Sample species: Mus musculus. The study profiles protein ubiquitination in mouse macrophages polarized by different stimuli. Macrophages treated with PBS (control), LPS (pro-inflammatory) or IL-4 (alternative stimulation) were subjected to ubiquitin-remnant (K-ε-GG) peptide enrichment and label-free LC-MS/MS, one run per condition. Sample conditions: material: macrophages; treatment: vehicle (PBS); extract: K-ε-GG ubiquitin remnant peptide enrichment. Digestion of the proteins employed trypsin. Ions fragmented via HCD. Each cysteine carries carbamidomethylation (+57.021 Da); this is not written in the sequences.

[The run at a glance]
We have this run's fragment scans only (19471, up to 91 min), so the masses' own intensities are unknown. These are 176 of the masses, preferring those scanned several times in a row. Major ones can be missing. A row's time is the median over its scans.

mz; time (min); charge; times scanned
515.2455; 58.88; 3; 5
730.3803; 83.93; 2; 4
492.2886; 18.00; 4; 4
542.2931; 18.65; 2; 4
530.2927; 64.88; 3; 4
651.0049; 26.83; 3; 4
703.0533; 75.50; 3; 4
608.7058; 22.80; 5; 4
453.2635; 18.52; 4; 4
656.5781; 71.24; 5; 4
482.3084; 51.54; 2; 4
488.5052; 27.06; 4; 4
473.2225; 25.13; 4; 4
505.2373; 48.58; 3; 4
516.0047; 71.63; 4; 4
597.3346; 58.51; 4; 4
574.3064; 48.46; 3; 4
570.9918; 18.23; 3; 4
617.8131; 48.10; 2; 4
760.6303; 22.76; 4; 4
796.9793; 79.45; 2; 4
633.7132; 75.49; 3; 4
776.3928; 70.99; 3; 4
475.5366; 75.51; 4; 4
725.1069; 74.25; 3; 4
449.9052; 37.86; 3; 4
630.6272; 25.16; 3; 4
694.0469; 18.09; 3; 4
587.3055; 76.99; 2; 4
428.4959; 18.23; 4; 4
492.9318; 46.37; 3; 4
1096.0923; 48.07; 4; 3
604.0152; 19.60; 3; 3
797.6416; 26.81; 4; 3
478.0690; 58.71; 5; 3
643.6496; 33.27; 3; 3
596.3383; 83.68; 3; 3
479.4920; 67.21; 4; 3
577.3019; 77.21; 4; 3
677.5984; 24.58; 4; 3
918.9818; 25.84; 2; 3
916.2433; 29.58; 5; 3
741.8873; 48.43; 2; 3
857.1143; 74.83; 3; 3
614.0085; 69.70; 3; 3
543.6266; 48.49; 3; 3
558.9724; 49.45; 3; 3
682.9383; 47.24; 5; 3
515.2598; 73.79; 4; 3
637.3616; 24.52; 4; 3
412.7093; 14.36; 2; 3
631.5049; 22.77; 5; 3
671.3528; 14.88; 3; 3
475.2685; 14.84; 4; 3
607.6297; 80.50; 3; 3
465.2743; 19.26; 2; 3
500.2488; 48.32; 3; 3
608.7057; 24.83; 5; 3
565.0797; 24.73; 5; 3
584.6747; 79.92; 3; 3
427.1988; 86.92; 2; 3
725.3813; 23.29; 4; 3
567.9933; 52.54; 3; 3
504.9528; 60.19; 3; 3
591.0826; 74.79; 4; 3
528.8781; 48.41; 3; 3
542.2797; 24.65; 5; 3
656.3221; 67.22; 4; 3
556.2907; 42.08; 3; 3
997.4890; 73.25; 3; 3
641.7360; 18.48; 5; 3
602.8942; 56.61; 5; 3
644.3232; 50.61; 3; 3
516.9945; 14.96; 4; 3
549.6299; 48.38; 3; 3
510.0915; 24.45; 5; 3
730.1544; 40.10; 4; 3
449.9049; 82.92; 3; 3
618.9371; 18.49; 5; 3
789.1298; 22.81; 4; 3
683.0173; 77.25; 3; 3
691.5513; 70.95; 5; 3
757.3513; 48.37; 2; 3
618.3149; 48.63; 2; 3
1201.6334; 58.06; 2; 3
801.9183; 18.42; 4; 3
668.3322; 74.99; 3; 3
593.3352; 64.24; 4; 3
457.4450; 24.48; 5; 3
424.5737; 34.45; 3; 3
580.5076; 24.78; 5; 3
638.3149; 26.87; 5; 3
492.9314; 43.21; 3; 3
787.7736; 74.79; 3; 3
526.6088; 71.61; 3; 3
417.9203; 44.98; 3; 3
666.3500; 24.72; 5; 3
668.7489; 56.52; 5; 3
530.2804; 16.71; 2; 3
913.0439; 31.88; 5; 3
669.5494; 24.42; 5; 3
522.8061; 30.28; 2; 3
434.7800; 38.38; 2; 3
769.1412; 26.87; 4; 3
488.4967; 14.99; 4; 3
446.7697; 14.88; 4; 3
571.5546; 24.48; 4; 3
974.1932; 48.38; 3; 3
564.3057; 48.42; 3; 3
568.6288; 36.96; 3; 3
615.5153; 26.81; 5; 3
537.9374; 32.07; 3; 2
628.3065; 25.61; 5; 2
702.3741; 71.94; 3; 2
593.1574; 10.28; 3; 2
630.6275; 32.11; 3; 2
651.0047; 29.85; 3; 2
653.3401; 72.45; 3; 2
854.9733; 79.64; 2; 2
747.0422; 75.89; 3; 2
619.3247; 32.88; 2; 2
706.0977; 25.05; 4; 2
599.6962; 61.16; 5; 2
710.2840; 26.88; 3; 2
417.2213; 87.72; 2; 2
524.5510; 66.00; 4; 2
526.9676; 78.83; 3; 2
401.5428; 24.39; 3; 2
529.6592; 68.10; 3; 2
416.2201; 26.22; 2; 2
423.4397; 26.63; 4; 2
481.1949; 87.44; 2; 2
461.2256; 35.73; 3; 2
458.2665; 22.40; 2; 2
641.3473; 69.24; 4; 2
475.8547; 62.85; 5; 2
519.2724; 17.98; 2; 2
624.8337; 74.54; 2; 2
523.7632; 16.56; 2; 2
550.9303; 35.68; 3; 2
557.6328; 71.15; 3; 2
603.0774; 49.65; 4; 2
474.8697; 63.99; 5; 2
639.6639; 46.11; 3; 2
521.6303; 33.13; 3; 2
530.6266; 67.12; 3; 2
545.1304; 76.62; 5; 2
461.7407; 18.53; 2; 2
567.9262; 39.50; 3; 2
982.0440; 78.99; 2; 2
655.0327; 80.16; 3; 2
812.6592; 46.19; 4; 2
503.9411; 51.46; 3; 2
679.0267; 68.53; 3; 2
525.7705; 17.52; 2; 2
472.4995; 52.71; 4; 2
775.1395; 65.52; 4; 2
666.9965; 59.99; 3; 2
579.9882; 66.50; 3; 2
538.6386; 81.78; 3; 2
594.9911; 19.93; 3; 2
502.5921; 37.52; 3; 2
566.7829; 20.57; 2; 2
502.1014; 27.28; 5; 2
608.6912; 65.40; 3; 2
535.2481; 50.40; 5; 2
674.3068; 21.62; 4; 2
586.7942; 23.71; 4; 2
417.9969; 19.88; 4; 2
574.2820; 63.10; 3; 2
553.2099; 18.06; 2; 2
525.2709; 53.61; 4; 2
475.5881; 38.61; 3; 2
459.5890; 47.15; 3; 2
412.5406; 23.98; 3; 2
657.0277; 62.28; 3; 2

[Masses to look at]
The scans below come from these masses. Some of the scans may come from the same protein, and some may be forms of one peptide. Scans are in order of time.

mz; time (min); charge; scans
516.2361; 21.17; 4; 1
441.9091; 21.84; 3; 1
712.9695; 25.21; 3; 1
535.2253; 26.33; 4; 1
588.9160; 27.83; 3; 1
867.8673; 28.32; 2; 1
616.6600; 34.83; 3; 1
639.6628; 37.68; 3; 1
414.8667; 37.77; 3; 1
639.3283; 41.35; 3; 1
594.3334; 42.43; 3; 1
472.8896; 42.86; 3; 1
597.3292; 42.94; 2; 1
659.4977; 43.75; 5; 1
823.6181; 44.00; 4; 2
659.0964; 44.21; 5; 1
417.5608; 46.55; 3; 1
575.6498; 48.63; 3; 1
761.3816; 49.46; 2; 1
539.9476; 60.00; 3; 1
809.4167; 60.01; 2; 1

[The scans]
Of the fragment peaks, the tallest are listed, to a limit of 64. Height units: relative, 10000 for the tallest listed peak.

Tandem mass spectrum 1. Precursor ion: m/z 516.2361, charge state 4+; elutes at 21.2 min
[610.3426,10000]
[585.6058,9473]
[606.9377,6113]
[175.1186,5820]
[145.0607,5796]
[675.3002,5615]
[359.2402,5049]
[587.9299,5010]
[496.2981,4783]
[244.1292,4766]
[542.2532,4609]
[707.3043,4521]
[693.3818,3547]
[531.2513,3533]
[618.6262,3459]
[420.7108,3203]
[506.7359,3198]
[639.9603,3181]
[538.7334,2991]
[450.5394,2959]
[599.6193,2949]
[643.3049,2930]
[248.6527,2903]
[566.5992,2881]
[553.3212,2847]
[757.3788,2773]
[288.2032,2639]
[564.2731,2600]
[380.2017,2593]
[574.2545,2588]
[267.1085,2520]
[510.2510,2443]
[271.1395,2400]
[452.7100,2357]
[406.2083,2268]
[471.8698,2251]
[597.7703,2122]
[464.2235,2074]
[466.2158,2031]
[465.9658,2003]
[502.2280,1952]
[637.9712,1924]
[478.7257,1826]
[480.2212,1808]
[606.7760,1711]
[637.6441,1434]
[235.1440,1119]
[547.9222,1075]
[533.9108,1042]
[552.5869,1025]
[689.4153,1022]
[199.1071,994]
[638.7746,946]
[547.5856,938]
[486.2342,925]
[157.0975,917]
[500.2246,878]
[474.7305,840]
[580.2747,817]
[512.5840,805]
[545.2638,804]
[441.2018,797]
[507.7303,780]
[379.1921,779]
Putative peptide: SGVYK[+114.0429]HEAGDM[+15.9949]M[+15.9949]GGHAIR (firm, 99%)
Identified fragments: 175.1186 is y_1; 288.2032 is y_2; 359.2402 is y_3; 496.2981 is y_4; 248.6527 is y_4^2; 553.3212 is y_5; 610.3426 is y_6; 757.3788 is y_7; 379.1921 is y_7^2; 452.7100 is y_8^2; 538.7334 is y_10^2; 574.2545 is y_11^2; 638.7746 is y_12^2; 707.3043 is y_13^2; 471.8698 is y_13^3; 552.5869 is y_14^3; 606.9377 is y_15^3; 639.9603 is y_16^3; 480.2212 is y_16^4; 145.0607 is b_2; 244.1292 is b_3; 693.3818 is y_7-64; 420.7108 is y_8-64^2; 506.7359 is y_10-64^2; 542.2532 is y_11-64^2; 606.7760 is y_12-64^2; 675.3002 is y_13-64^2; 157.0975 is int. GV; 267.1085 is int. HE; 380.2017 is int. K[+114.0429]H; 406.2083 is int. YK[+114.0429]

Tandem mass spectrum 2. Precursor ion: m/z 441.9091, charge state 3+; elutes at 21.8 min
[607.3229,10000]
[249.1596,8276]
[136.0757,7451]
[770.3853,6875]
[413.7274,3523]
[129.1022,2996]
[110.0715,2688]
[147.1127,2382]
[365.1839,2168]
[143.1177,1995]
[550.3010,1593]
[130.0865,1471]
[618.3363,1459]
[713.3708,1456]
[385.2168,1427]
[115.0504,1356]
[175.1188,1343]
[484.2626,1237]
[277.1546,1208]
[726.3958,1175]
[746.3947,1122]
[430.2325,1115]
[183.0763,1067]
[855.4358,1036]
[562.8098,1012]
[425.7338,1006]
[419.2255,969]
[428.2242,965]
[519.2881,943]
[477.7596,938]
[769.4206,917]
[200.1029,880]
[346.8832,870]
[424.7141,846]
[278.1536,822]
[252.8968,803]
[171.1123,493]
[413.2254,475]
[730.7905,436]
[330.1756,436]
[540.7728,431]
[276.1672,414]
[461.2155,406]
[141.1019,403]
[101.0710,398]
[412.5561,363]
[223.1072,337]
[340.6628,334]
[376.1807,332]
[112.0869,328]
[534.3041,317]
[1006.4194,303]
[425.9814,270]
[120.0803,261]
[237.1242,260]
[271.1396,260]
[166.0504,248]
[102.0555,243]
Putative peptide: AQGLVEK[+114.0429]AHTR (firm, 99%)
Identified fragments: 175.1188 is y_1; 276.1672 is y_2; 413.2254 is y_3; 484.2626 is y_4; 726.3958 is y_5; 855.4358 is y_6; 428.2242 is y_6^2; 477.7596 is y_7^2; 534.3041 is y_8^2; 562.8098 is y_9^2; 200.1029 is b_2; 419.2255 is y_6-18^2; 618.3363 is y_10-17^2; 183.0763 is b_2-17; 101.0710 is imm(Q); 102.0555 is imm(E); 110.0715 is imm(H); 112.0869 is imm(R-17)

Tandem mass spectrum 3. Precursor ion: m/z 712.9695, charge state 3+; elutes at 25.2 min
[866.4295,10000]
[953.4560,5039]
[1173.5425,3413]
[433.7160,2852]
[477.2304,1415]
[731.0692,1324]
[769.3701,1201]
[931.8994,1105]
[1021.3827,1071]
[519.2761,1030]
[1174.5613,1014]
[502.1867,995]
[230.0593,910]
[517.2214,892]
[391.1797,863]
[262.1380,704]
Putative peptide: CNK[+114.0429]SCEAGYSPSYKEDK (firm, 99%)
Identified fragments: 262.1380 is y_2; 391.1797 is y_3; 519.2761 is y_4; 769.3701 is y_6; 866.4295 is y_7; 433.7160 is y_7^2; 953.4560 is y_8; 477.2304 is y_8^2; 1173.5425 is y_10; 517.2214 is b_3; 1021.3827 is b_8; 502.1867 is b_8-18^2

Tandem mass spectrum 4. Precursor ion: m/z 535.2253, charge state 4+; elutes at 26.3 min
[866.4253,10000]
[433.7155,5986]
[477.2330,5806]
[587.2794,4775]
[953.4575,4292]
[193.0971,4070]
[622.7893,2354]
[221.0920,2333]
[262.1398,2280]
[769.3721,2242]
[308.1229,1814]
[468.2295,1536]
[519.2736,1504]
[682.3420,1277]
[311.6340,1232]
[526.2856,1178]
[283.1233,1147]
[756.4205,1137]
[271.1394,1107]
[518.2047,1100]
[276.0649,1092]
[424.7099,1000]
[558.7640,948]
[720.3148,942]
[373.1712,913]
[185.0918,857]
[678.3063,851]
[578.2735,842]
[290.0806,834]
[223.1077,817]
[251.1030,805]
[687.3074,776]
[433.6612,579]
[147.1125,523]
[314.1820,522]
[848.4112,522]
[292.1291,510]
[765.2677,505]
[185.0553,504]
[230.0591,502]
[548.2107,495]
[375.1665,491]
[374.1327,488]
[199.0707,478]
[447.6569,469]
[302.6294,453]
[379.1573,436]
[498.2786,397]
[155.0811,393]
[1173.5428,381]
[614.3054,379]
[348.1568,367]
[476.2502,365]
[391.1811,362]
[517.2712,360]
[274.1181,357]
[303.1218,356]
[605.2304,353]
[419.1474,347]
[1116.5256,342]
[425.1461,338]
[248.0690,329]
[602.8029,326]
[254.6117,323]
Compared with scan 3, the neutral mass is about 0.99 Da heavier. Recurring here: that scan's y_3, y_4, y_6, y_7, y_7^2, y_8, y_8^2 and y_10. Shifted by that mass: scan 3's b_3 to 518.2047.
Putative peptide: CN[+0.9840]K[+114.0429]SCEAGYSPSYKEDK (good, 90%)
Identified fragments: 147.1125 is y_1; 262.1398 is y_2; 391.1811 is y_3; 519.2736 is y_4; 682.3420 is y_5; 769.3721 is y_6; 866.4253 is y_7; 433.7155 is y_7^2; 953.4575 is y_8; 477.2330 is y_8^2; 1116.5256 is y_9; 558.7640 is y_9^2; 1173.5428 is y_10; 587.2794 is y_10^2; 622.7893 is y_11^2; 687.3074 is y_12^2; 276.0649 is b_2; 518.2047 is b_3; 605.2304 is b_4; 303.1218 is b_4^2; 765.2677 is b_5; 447.6569 is b_6^2; 373.1712 is y_3-18; 848.4112 is y_7-18; 424.7099 is y_7-18^2; 468.2295 is y_8-18^2; 578.2735 is y_10-18^2; 678.3063 is y_12-18^2; 374.1327 is b_5-18^2; 248.0690 is a_2; 185.0918 is int. SP; 193.0971 is int. GY-28; 221.0920 is int. GY; 223.1077 is int. YS-28; 251.1030 is int. YS; 290.0806 is int. CE; 292.1291 is int. AGY; 308.1229 is int. GYS; 348.1568 is int. YSP; 476.2502 is int. PSYK; 720.3148 is int. PSYKED

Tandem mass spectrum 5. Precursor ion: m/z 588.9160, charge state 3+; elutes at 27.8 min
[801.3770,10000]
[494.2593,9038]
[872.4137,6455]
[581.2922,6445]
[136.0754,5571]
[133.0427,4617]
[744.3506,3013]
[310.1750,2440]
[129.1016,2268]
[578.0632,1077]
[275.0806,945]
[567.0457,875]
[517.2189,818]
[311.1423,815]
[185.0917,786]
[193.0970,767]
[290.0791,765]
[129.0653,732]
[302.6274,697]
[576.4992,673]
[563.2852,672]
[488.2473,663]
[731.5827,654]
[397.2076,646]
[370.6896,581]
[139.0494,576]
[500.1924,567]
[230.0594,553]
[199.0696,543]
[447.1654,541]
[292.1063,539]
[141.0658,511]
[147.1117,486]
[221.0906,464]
Against scan 3, the neutral mass is about 372.16 Da lighter. The peaks in common include that scan's b_3. Moved by the same mass: that scan's y_4 to 147.1117 (y_1 here), y_6 to 397.2076 (y_3 here), y_7 to 494.2593 (y_4 here), y_8 to 581.2922 (y_5 here), y_10 to 801.3770 (y_7 here).
Putative peptide: CNK[+114.0429]SCEAGYSPSYK (firm, 99%)
Identified fragments: 147.1117 is y_1; 310.1750 is y_2; 397.2076 is y_3; 494.2593 is y_4; 581.2922 is y_5; 744.3506 is y_6; 801.3770 is y_7; 872.4137 is y_8; 275.0806 is b_2; 517.2189 is b_3; 302.6274 is b_4^2; 447.1654 is b_6^2; 129.1016 is y_1-18; 563.2852 is y_5-18; 500.1924 is b_3-17; 133.0427 is a_1; 129.0653 is int. AG; 185.0917 is int. SP; 193.0970 is int. GY-28; 221.0906 is int. GY; 290.0791 is int. CE; 136.0754 is imm(Y)

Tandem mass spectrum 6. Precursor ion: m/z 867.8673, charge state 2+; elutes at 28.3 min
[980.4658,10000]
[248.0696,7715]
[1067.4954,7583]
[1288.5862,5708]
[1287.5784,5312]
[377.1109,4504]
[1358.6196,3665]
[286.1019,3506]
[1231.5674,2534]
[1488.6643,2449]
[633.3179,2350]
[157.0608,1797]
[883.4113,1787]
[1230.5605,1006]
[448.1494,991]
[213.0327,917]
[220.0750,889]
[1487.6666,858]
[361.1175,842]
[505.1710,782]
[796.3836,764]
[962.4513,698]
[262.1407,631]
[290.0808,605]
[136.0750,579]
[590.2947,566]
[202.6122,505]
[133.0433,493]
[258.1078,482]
Putative peptide: SCEAGYSPSYK[+114.0429]EDK (firm, 99%)
Identified fragments: 262.1407 is y_2; 633.3179 is y_4; 796.3836 is y_5; 883.4113 is y_6; 980.4658 is y_7; 1067.4954 is y_8; 1230.5605 is y_9; 1287.5784 is y_10; 1358.6196 is y_11; 1487.6666 is y_12; 248.0696 is b_2; 377.1109 is b_3; 448.1494 is b_4; 505.1710 is b_5; 962.4513 is y_7-18; 220.0750 is a_2; 258.1078 is int. EAG; 290.0808 is int. CE; 361.1175 is int. CEA; 590.2947 is int. PSYK[+114.0429]; 133.0433 is imm(C(cam)); 136.0750 is imm(Y); 1288.5862 is y_10+i

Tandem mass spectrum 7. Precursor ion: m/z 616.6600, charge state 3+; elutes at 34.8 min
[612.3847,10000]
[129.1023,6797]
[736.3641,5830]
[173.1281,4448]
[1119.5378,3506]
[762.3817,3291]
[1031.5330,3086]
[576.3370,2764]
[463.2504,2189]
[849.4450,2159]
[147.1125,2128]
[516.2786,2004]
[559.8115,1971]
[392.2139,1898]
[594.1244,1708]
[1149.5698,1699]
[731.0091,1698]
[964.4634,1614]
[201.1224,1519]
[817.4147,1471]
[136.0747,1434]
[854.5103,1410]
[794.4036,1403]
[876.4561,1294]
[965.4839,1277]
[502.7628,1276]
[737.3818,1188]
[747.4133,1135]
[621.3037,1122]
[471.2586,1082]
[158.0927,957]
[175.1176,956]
Putative peptide: K[+114.0429]QSLKNADLCIASGTK (tentative, 55%) / KQSLK[+114.0429]NADLCIASGTK (tentative, 45%)
Same sequence; the site is what is uncertain.
Identified fragments (best match): 147.1125 is y_1; 392.2139 is y_4; 463.2504 is y_5; 576.3370 is y_6; 736.3641 is y_7; 849.4450 is y_8; 964.4634 is y_9; 1149.5698 is y_11; 129.1023 is y_1-18; 794.4036 is y_15-18^2

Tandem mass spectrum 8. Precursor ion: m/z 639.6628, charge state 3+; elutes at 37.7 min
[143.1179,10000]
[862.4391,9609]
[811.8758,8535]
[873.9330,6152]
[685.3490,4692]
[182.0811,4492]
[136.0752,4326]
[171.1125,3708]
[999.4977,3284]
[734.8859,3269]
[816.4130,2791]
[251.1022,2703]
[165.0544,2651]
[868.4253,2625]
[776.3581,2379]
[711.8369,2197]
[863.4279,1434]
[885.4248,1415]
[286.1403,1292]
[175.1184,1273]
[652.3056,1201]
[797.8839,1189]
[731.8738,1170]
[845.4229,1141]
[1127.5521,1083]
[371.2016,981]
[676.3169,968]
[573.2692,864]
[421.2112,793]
Putative peptide: AVDYVK[+114.0429]QHPLYNAER (good, 90%)
Identified fragments: 175.1184 is y_1; 652.3056 is y_5; 862.4391 is y_7; 999.4977 is y_8; 1127.5521 is y_9; 685.3490 is y_10^2; 734.8859 is y_11^2; 816.4130 is y_12^2; 873.9330 is y_13^2; 171.1125 is b_2; 286.1403 is b_3; 845.4229 is y_7-17; 143.1179 is a_2; 371.2016 is int. K[+114.0429]Q; 136.0752 is imm(Y)

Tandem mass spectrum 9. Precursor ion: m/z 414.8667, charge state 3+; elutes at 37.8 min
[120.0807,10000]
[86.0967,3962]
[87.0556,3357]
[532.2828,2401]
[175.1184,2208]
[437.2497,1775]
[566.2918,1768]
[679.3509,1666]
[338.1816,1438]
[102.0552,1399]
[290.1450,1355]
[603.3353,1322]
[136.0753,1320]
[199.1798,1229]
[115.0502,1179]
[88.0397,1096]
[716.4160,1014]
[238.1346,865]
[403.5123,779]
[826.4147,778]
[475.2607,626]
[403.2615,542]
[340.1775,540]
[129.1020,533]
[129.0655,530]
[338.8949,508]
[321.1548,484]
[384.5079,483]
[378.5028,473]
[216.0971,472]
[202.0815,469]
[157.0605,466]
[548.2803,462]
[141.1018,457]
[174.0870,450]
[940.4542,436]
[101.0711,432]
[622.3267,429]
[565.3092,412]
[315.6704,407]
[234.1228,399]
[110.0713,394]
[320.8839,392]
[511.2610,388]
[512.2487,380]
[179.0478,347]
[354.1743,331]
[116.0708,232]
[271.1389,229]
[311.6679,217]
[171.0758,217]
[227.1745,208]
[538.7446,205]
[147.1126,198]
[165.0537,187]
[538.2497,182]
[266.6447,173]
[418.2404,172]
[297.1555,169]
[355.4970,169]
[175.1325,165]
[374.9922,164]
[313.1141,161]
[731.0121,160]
Putative peptide: NSTNFFK[+114.0429]DR (firm, 99%)
Identified fragments: 175.1184 is y_1; 290.1450 is y_2; 532.2828 is y_3; 266.6447 is y_3^2; 679.3509 is y_4; 340.1775 is y_4^2; 826.4147 is y_5; 940.4542 is y_6; 202.0815 is b_2; 512.2487 is y_7-18^2; 87.0556 is a_1; 174.0870 is a_2; 216.0971 is int. TN; 88.0397 is imm(D); 120.0807 is imm(F)

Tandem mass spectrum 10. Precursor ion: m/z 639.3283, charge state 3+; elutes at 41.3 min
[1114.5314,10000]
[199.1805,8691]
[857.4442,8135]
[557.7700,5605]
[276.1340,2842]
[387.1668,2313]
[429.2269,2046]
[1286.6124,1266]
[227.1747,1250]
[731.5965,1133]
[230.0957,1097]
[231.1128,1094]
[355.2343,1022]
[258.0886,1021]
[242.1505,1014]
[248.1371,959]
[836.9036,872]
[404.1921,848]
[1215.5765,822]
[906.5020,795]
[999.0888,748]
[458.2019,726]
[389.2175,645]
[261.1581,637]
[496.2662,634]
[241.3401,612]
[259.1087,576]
Putative peptide: IIQFQATPCPK[+114.0429]EQNK (firm, 99%)
Identified fragments: 261.1581 is y_2; 389.2175 is y_3; 857.4442 is y_6; 429.2269 is y_6^2; 1114.5314 is y_8; 557.7700 is y_8^2; 1215.5765 is y_9; 1286.6124 is y_10; 227.1747 is b_2; 355.2343 is b_3; 199.1805 is a_2; 230.0957 is int. PC-28; 242.1505 is int. IQ; 248.1371 is int. QF-28; 258.0886 is int. PC; 276.1340 is int. QF; 404.1921 is int. QFQ

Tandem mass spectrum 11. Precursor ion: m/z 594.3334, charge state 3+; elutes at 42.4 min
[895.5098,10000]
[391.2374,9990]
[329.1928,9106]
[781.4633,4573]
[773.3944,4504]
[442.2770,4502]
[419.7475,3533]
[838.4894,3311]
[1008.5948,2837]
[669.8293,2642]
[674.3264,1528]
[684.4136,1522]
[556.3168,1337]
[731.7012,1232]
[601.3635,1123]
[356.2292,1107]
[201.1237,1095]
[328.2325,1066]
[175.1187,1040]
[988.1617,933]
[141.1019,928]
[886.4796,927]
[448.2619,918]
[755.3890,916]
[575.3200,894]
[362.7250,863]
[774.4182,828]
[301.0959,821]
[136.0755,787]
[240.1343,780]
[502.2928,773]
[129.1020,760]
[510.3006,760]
Putative peptide: K[+114.0429]LCGTVLGGPK[+114.0429]LPGR (good, 85%)
Identified fragments: 175.1187 is y_1; 329.1928 is y_3; 442.2770 is y_4; 684.4136 is y_5; 781.4633 is y_6; 391.2374 is y_6^2; 838.4894 is y_7; 419.7475 is y_7^2; 895.5098 is y_8; 448.2619 is y_8^2; 1008.5948 is y_9; 356.2292 is b_2; 674.3264 is b_5; 773.3944 is b_6; 886.4796 is b_7; 755.3890 is b_6-18; 328.2325 is a_2; 201.1237 is int. TV; 510.3006 is int. GPK[+114.0429]L

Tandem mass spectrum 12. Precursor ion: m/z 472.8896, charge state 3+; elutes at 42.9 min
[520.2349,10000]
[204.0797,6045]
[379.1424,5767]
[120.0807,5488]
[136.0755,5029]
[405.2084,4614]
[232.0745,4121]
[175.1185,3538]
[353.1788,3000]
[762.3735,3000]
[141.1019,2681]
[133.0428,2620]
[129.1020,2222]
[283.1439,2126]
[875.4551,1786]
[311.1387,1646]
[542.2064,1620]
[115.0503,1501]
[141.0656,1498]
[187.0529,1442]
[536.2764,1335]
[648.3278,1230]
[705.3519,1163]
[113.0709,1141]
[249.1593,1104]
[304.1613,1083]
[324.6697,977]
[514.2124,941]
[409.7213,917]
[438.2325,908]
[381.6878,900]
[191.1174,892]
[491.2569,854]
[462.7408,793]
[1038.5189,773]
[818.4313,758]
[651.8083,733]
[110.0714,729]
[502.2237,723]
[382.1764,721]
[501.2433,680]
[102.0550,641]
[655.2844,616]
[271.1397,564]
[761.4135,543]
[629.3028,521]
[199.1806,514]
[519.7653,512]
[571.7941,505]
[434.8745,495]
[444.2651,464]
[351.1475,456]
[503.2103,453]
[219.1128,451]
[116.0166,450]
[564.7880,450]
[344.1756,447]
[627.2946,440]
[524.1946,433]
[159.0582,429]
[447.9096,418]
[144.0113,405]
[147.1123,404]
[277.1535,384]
Putative peptide: CAFYLK[+114.0429]DTER (firm, 99%)
Identified fragments: 175.1185 is y_1; 304.1613 is y_2; 405.2084 is y_3; 520.2349 is y_4; 762.3735 is y_5; 381.6878 is y_5^2; 875.4551 is y_6; 438.2325 is y_6^2; 1038.5189 is y_7; 519.7653 is y_7^2; 232.0745 is b_2; 379.1424 is b_3; 542.2064 is b_4; 655.2844 is b_5; 502.2237 is y_4-18; 503.2103 is y_4-17; 524.1946 is b_4-18; 133.0428 is a_1; 204.0797 is a_2; 351.1475 is a_3; 514.2124 is a_4; 627.2946 is a_5; 191.1174 is int. AF-28; 219.1128 is int. AF; 249.1593 is int. YL-28; 277.1535 is int. YL; 283.1439 is int. FY-28; 311.1387 is int. FY; 382.1764 is int. AFY; 102.0550 is imm(E); 120.0807 is imm(F); 136.0755 is imm(Y)

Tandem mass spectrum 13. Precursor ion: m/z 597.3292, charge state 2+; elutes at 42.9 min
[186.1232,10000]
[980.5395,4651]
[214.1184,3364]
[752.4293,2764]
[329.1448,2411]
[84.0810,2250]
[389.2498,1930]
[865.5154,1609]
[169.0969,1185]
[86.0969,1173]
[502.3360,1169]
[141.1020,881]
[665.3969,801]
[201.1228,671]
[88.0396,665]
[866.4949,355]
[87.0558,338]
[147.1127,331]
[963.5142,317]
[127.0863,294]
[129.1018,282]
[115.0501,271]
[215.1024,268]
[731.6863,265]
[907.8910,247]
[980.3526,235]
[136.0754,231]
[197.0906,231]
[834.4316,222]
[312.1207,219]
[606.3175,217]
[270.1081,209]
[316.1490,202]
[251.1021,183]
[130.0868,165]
Putative peptide: NVDISYLK[+114.0429]K (firm, 99%)
Identified fragments: 147.1127 is y_1; 389.2498 is y_2; 502.3360 is y_3; 665.3969 is y_4; 752.4293 is y_5; 865.5154 is y_6; 980.5395 is y_7; 214.1184 is b_2; 329.1448 is b_3; 129.1018 is y_1-18; 130.0868 is y_1-17; 963.5142 is y_7-17; 197.0906 is b_2-17; 312.1207 is b_3-17; 87.0558 is a_1; 186.1232 is a_2; 201.1228 is int. IS; 215.1024 is int. VD; 251.1021 is int. SY; 316.1490 is int. DIS; 84.0810 is imm(K-17); 86.0969 is imm(L/I); 88.0396 is imm(D); 136.0754 is imm(Y)

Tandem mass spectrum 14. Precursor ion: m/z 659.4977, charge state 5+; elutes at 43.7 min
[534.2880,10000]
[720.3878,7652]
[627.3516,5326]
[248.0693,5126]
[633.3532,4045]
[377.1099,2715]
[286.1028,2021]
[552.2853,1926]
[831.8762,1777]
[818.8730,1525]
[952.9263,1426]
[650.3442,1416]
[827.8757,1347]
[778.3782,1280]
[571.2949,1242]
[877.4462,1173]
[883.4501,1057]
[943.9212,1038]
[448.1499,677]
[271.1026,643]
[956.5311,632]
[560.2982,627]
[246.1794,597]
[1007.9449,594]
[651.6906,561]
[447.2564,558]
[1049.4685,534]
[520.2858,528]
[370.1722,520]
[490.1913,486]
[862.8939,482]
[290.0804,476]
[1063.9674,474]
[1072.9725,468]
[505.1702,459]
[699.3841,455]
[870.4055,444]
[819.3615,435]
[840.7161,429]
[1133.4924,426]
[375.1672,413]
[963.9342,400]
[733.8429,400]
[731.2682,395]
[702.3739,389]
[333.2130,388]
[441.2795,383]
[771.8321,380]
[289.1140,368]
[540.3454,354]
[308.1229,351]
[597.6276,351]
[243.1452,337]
Putative peptide: SCEAGYSPSYKEDK[+114.0429]HFGYTSYSVSNSVK via the M+2 peak (tentative, 45%) / SCEAGYSPSYK[+114.0429]EDKHFGYTSYSVSNSVK via the M+2 peak (tentative, 45%)
Same sequence; the site is what is uncertain.
Identified fragments (best match): 246.1794 is y_2; 333.2130 is y_3; 447.2564 is y_4; 534.2880 is y_5; 633.3532 is y_6; 720.3878 is y_7; 883.4501 is y_8; 248.0693 is b_2; 377.1099 is b_3; 448.1499 is b_4; 505.1702 is b_5; 702.3739 is y_7-18; 271.1026 is int. SNS-18; 289.1140 is int. SNS; 290.0804 is int. CE; 308.1229 is int. GYS

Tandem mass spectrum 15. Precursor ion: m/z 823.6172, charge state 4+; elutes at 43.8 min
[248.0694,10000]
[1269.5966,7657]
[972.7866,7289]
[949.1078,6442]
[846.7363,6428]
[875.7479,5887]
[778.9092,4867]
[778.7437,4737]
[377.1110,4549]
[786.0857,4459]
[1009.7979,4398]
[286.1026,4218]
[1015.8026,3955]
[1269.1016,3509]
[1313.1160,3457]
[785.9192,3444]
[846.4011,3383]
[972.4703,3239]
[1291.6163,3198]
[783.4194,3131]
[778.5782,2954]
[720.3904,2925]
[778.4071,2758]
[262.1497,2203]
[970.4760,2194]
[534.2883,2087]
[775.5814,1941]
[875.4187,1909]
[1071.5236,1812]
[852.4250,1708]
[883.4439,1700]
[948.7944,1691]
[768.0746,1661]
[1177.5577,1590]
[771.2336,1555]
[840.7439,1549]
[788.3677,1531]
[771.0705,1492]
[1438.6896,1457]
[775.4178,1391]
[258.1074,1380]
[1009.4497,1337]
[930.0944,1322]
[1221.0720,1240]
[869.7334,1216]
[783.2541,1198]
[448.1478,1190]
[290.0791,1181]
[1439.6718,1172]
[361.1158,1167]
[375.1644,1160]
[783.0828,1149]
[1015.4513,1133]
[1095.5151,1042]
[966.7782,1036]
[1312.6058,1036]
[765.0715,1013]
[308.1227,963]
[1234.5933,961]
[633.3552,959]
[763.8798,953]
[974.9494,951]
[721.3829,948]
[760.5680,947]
Compared with scan 6, the neutral mass is about 1556.72 Da heavier. The peaks in common include that scan's b_2, b_3 and b_4.
Putative peptide: SCEAGYSPSYK[+114.0429]EDKHFGYTSYSVSNSVK (fair, 75%) / SCEAGYSPSYKEDK[+114.0429]HFGYTSYSVSNSVK (speculative, 20%)
Same sequence; the site is what is uncertain.
Identified fragments (best match): 534.2883 is y_5; 633.3552 is y_6; 720.3904 is y_7; 883.4439 is y_8; 970.4760 is y_9; 1071.5236 is y_10; 1234.5933 is y_11; 1291.6163 is y_12; 1438.6896 is y_13; 788.3677 is y_14^2; 852.4250 is y_15^2; 1095.5151 is y_18^2; 1269.1016 is y_21^2; 846.4011 is y_21^3; 1312.6058 is y_22^2; 875.4187 is y_22^3; 972.4703 is y_25^3; 1015.4513 is y_26^3; 248.0694 is b_2; 377.1110 is b_3; 448.1478 is b_4; 258.1074 is int. EAG; 308.1227 is int. GYS; 361.1158 is int. CEA; 846.7363 is y_21^3+i; 1269.5966 is y_21^2+i

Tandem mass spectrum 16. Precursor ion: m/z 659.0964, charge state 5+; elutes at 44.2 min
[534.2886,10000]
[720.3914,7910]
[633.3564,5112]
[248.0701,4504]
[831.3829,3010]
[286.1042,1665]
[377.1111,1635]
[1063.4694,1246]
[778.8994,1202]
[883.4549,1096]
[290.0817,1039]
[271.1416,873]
Putative peptide: SCEAGYSPSYKEDK[+114.0429]HFGYTSYSVSNSVK (speculative, 30%) / SCEAGYSPSYK[+114.0429]EDKHFGYTSYSVSNSVK (speculative, 30%)
Same sequence; the site is what is uncertain.
Identified fragments (best match): 534.2886 is y_5; 633.3564 is y_6; 720.3914 is y_7; 883.4549 is y_8; 248.0701 is b_2; 377.1111 is b_3; 290.0817 is int. CE

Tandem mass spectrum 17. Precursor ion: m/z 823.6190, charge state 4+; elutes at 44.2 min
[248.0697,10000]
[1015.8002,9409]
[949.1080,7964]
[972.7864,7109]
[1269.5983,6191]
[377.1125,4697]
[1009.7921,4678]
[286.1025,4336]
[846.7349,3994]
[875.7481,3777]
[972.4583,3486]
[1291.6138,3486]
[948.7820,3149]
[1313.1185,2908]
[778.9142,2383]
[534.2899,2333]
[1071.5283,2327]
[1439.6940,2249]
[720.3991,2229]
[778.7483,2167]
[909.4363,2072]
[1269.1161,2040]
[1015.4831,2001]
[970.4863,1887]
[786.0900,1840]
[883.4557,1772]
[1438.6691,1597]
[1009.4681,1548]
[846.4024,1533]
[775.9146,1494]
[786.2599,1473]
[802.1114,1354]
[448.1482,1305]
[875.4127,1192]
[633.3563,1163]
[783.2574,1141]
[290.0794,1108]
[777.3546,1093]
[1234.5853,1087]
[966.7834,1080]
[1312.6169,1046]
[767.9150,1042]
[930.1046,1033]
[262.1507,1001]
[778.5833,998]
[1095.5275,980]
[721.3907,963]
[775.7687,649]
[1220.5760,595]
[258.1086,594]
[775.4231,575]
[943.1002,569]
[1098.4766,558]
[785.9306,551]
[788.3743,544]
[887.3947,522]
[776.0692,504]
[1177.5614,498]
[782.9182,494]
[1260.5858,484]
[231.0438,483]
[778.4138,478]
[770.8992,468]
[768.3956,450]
Against scan 6, this peptide measures about 1556.73 Da heavier. Shared peaks include scan 6's b_2, b_3 and b_4.
Putative peptide: SCEAGYSPSYKEDK[+114.0429]HFGYTSYSVSNSVK (fair, 65%) / SCEAGYSPSYK[+114.0429]EDKHFGYTSYSVSNSVK (speculative, 35%)
Same sequence; the site is what is uncertain.
Identified fragments (best match): 534.2899 is y_5; 633.3563 is y_6; 720.3991 is y_7; 883.4557 is y_8; 970.4863 is y_9; 1071.5283 is y_10; 1234.5853 is y_11; 1291.6138 is y_12; 1438.6691 is y_13; 788.3743 is y_14^2; 909.4363 is y_15^2; 1095.5275 is y_18^2; 1220.5760 is y_20^2; 1269.1161 is y_21^2; 846.4024 is y_21^3; 1312.6169 is y_22^2; 875.4127 is y_22^3; 948.7820 is y_24^3; 972.4583 is y_25^3; 1015.4831 is y_26^3; 248.0697 is b_2; 377.1125 is b_3; 448.1482 is b_4; 1260.5858 is y_21-17^2; 258.1086 is int. EAG; 846.7349 is y_21^3+i; 949.1080 is y_24^3+i; 972.7864 is y_25^3+i; 1313.1185 is y_22^2+i

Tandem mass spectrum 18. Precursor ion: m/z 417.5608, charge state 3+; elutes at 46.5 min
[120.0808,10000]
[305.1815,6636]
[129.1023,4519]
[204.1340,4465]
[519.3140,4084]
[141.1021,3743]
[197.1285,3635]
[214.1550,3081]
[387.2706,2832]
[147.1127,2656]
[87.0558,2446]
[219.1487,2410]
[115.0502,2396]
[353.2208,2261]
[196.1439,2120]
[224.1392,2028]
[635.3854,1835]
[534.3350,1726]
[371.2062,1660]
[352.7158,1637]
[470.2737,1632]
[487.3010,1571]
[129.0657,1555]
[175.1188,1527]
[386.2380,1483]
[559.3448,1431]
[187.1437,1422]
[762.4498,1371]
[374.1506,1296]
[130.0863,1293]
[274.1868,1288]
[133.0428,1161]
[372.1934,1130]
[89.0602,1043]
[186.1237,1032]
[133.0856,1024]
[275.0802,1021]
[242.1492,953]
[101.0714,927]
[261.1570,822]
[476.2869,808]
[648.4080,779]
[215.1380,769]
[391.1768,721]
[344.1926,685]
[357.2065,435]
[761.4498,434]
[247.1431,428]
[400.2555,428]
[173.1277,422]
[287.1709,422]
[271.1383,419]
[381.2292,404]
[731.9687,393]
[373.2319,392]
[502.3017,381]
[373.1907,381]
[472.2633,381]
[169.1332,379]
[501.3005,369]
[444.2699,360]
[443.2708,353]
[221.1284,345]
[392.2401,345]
Putative peptide: CNVK[+114.0429]TFLVR (firm, 99%)
Identified fragments: 175.1188 is y_1; 274.1868 is y_2; 387.2706 is y_3; 534.3350 is y_4; 635.3854 is y_5; 275.0802 is b_2; 374.1506 is b_3; 133.0428 is a_1; 87.0558 is imm(N); 120.0808 is imm(F)

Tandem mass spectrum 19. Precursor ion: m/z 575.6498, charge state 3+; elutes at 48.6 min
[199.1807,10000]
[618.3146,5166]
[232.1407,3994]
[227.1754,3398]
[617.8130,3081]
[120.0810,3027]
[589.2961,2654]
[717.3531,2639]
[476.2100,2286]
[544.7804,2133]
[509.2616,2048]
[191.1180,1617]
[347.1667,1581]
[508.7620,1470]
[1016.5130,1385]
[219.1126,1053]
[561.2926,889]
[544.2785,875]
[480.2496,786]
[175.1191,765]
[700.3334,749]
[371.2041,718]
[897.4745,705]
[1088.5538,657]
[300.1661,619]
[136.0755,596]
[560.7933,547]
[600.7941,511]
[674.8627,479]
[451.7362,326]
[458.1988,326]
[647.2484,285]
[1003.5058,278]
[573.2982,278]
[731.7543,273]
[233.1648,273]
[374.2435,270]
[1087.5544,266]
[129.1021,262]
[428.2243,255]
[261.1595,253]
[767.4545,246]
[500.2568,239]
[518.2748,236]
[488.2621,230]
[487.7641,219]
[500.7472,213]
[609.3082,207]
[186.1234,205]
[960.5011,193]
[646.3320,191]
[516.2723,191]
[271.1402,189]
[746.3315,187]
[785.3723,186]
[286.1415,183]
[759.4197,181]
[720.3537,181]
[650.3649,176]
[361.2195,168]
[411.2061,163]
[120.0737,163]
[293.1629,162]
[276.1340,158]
Putative peptide: not identified

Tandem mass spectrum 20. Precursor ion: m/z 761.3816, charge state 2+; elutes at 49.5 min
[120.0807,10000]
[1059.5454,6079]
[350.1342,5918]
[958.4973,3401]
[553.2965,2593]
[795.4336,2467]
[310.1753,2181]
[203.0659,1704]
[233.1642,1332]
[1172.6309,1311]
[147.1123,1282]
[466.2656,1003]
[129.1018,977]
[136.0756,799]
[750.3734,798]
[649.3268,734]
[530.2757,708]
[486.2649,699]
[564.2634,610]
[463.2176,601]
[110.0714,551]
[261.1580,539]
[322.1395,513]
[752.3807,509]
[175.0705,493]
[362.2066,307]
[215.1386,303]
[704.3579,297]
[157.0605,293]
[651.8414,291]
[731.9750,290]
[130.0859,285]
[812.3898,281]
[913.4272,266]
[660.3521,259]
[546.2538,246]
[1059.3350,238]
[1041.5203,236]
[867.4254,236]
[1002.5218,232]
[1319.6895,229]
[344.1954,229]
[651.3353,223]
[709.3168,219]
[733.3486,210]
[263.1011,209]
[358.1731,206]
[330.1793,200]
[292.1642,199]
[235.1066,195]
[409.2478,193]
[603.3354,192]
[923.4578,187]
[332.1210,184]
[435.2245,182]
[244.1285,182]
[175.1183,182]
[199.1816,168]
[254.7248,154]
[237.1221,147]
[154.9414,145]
Putative peptide: SDFLTYK[+114.0429]SGVYK (firm, 99%)
Identified fragments: 147.1123 is y_1; 310.1753 is y_2; 409.2478 is y_3; 466.2656 is y_4; 553.2965 is y_5; 795.4336 is y_6; 958.4973 is y_7; 1059.5454 is y_8; 530.2757 is y_8^2; 1172.6309 is y_9; 1319.6895 is y_10; 660.3521 is y_10^2; 203.0659 is b_2; 350.1342 is b_3; 463.2176 is b_4; 564.2634 is b_5; 129.1018 is y_1-18; 130.0859 is y_1-17; 292.1642 is y_2-18; 651.8414 is y_10-17^2; 332.1210 is b_3-18; 546.2538 is b_5-18; 709.3168 is b_6-18; 175.0705 is a_2; 322.1395 is a_3; 435.2245 is a_4; 752.3807 is parent-18^2; 215.1386 is int. LT; 233.1642 is int. FL-28; 235.1066 is int. DF-28; 244.1285 is int. SGV; 261.1580 is int. FL; 263.1011 is int. DF; 330.1793 is int. K[+114.0429]S; 344.1954 is int. FLT-18; 362.2066 is int. FLT; 486.2649 is int. K[+114.0429]SGV; 120.0807 is imm(F); 136.0756 is imm(Y)

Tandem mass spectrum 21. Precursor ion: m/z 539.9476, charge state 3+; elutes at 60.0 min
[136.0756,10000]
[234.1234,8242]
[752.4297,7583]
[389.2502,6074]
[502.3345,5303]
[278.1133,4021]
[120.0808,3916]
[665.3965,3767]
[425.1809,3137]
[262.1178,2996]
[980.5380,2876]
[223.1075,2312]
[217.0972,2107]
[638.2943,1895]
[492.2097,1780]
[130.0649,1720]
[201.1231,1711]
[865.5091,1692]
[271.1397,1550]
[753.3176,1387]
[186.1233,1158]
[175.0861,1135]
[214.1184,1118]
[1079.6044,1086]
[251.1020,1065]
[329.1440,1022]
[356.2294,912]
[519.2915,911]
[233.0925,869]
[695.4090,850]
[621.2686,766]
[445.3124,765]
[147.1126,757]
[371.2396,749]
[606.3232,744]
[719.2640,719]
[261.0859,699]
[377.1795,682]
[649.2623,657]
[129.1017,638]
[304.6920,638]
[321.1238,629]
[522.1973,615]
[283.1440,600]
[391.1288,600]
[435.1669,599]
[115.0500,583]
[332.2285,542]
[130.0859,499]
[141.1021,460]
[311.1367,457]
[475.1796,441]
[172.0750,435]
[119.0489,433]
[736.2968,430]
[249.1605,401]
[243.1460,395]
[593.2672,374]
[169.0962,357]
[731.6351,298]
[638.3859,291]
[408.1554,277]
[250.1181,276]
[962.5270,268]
Compared with scan 13, this peptide measures about 424.18 Da heavier. Recurring here: that scan's y_1, y_2, y_3, y_4, y_5, y_6 and y_7. Moved by the same mass: scan 13's b_2 to 638.2943 (b_5 here), b_3 to 753.3176 (b_6 here).
Putative peptide: NFYNVDISYLK[+114.0429]K (firm, 99%)
Identified fragments: 147.1126 is y_1; 389.2502 is y_2; 502.3345 is y_3; 665.3965 is y_4; 752.4297 is y_5; 865.5091 is y_6; 980.5380 is y_7; 1079.6044 is y_8; 262.1178 is b_2; 425.1809 is b_3; 638.2943 is b_5; 753.3176 is b_6; 129.1017 is y_1-18; 130.0859 is y_1-17; 371.2396 is y_2-18; 962.5270 is y_7-18; 408.1554 is b_3-17; 522.1973 is b_4-17; 621.2686 is b_5-17; 736.2968 is b_6-17; 234.1234 is a_2; 186.1233 is int. NV-28; 201.1231 is int. IS; 214.1184 is int. NV; 223.1075 is int. SY-28; 233.0925 is int. SY-18; 250.1181 is int. YN-28; 251.1020 is int. SY; 278.1133 is int. YN; 283.1440 is int. FY-28; 311.1367 is int. FY; 329.1440 is int. NVD; 356.2294 is int. LK[+114.0429]; 377.1795 is int. YNV; 492.2097 is int. YNVD; 519.2915 is int. YLK[+114.0429]; 606.3232 is int. SYLK[+114.0429]; 120.0808 is imm(F); 136.0756 is imm(Y)

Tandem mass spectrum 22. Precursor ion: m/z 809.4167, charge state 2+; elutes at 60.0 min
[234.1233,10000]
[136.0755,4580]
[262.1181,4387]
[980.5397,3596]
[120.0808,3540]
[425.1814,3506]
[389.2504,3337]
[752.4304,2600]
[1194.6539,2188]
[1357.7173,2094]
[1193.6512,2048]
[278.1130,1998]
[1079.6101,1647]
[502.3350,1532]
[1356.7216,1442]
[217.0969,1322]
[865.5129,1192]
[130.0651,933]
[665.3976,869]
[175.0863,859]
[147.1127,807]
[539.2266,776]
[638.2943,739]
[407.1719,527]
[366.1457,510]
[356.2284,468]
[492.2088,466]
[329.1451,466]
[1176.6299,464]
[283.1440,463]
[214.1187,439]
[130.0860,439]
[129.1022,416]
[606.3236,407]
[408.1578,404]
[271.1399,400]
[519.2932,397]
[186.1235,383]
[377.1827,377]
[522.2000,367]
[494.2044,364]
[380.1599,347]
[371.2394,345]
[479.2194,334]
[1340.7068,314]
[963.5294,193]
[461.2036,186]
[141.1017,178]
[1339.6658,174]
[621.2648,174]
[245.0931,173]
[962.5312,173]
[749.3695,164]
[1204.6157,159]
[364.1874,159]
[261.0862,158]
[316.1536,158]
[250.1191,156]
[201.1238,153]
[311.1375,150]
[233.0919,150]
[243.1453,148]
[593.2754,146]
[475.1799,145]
The same neutral mass as scan 21, in a different charge state and at about the same time. Recurring here: that scan's y_1, y_2, y_3, y_4, y_5, y_6, y_7 and y_8.
Putative peptide: NFYNVDISYLK[+114.0429]K (firm, 99%)
Identified fragments: 147.1127 is y_1; 389.2504 is y_2; 502.3350 is y_3; 665.3976 is y_4; 752.4304 is y_5; 865.5129 is y_6; 980.5397 is y_7; 1079.6101 is y_8; 1193.6512 is y_9; 1356.7216 is y_10; 262.1181 is b_2; 425.1814 is b_3; 539.2266 is b_4; 638.2943 is b_5; 129.1022 is y_1-18; 130.0860 is y_1-17; 371.2394 is y_2-18; 962.5312 is y_7-18; 1176.6299 is y_9-17; 245.0931 is b_2-17; 407.1719 is b_3-18; 408.1578 is b_3-17; 522.2000 is b_4-17; 621.2648 is b_5-17; 234.1233 is a_2; 186.1235 is int. NV-28; 201.1238 is int. IS; 214.1187 is int. NV; 250.1191 is int. YN-28; 278.1130 is int. YN; 283.1440 is int. FY-28; 311.1375 is int. FY; 329.1451 is int. NVD; 356.2284 is int. LK[+114.0429]; 364.1874 is int. ISY; 377.1827 is int. YNV; 492.2088 is int. YNVD; 519.2932 is int. YLK[+114.0429]; 606.3236 is int. SYLK[+114.0429]; 120.0808 is imm(F); 136.0755 is imm(Y); 963.5294 is y_7-18+i; 1194.6539 is y_9+i; 1357.7173 is y_10+i

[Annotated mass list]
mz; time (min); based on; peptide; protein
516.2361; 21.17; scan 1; SGVYK[+114.0429]HEAGDM[+15.9949]M[+15.9949]GGHAIR; Ctsb
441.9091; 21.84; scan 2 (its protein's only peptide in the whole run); AQGLVEK[+114.0429]AHTR; Tulp3 (rests on one peptide)
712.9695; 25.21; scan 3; CNK[+114.0429]SCEAGYSPSYKEDK; Ctsb
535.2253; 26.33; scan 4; CN[+0.9840]K[+114.0429]SCEAGYSPSYKEDK; Ctsb
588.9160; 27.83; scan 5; CNK[+114.0429]SCEAGYSPSYK; Ctsb
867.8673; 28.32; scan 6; SCEAGYSPSYK[+114.0429]EDK; Ctsb
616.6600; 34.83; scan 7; K[+114.0429]QSLKNADLCIASGTK (site uncertain); Rbpj
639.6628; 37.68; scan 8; AVDYVK[+114.0429]QHPLYNAER; Mettl6
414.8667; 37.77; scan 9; NSTNFFK[+114.0429]DR; Mettl6
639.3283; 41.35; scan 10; IIQFQATPCPK[+114.0429]EQNK; Rbpj
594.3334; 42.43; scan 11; K[+114.0429]LCGTVLGGPK[+114.0429]LPGR; Ctsb
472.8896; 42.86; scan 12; CAFYLK[+114.0429]DTER; Rbpj
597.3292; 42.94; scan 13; NVDISYLK[+114.0429]K; Ctsb
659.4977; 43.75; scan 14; SCEAGYSPSYKEDK[+114.0429]HFGYTSYSVSNSVK via the M+2 peak (site uncertain); Ctsb
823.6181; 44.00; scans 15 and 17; SCEAGYSPSYK[+114.0429]EDKHFGYTSYSVSNSVK (site uncertain); Ctsb
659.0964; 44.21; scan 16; SCEAGYSPSYKEDK[+114.0429]HFGYTSYSVSNSVK (only a guess); Ctsb, if the peptide is right
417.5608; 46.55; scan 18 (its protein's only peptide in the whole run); CNVK[+114.0429]TFLVR; Bltp2 (rests on one peptide)
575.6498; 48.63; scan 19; no label; -
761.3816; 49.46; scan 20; SDFLTYK[+114.0429]SGVYK; Ctsb
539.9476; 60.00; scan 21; NFYNVDISYLK[+114.0429]K; Ctsb
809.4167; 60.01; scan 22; NFYNVDISYLK[+114.0429]K; Ctsb

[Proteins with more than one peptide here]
- Scans 1, 3, 4, 5, 6, 11, 13, 14, 15, 17, 20, 21 and 22: 9 peptides of Cathepsin B (Ctsb, P10605). These scans cover residues 46-71, 207-237 and 257-281 of its 339 residues. Scan 16 may belong here too.
- Scans 7, 10 and 12: 3 peptides of Recombining binding protein suppressor of hairless (Rbpj, P31266). These scans cover residues 197-212, 312-321 and 331-345 of its 526 residues.
- Scans 8 and 9: 2 peptides of tRNA N(3)-cytidine methyltransferase METTL6 (Mettl6, Q8BVH9). These scans cover residues 52-60 and 115-129 of its 282 residues.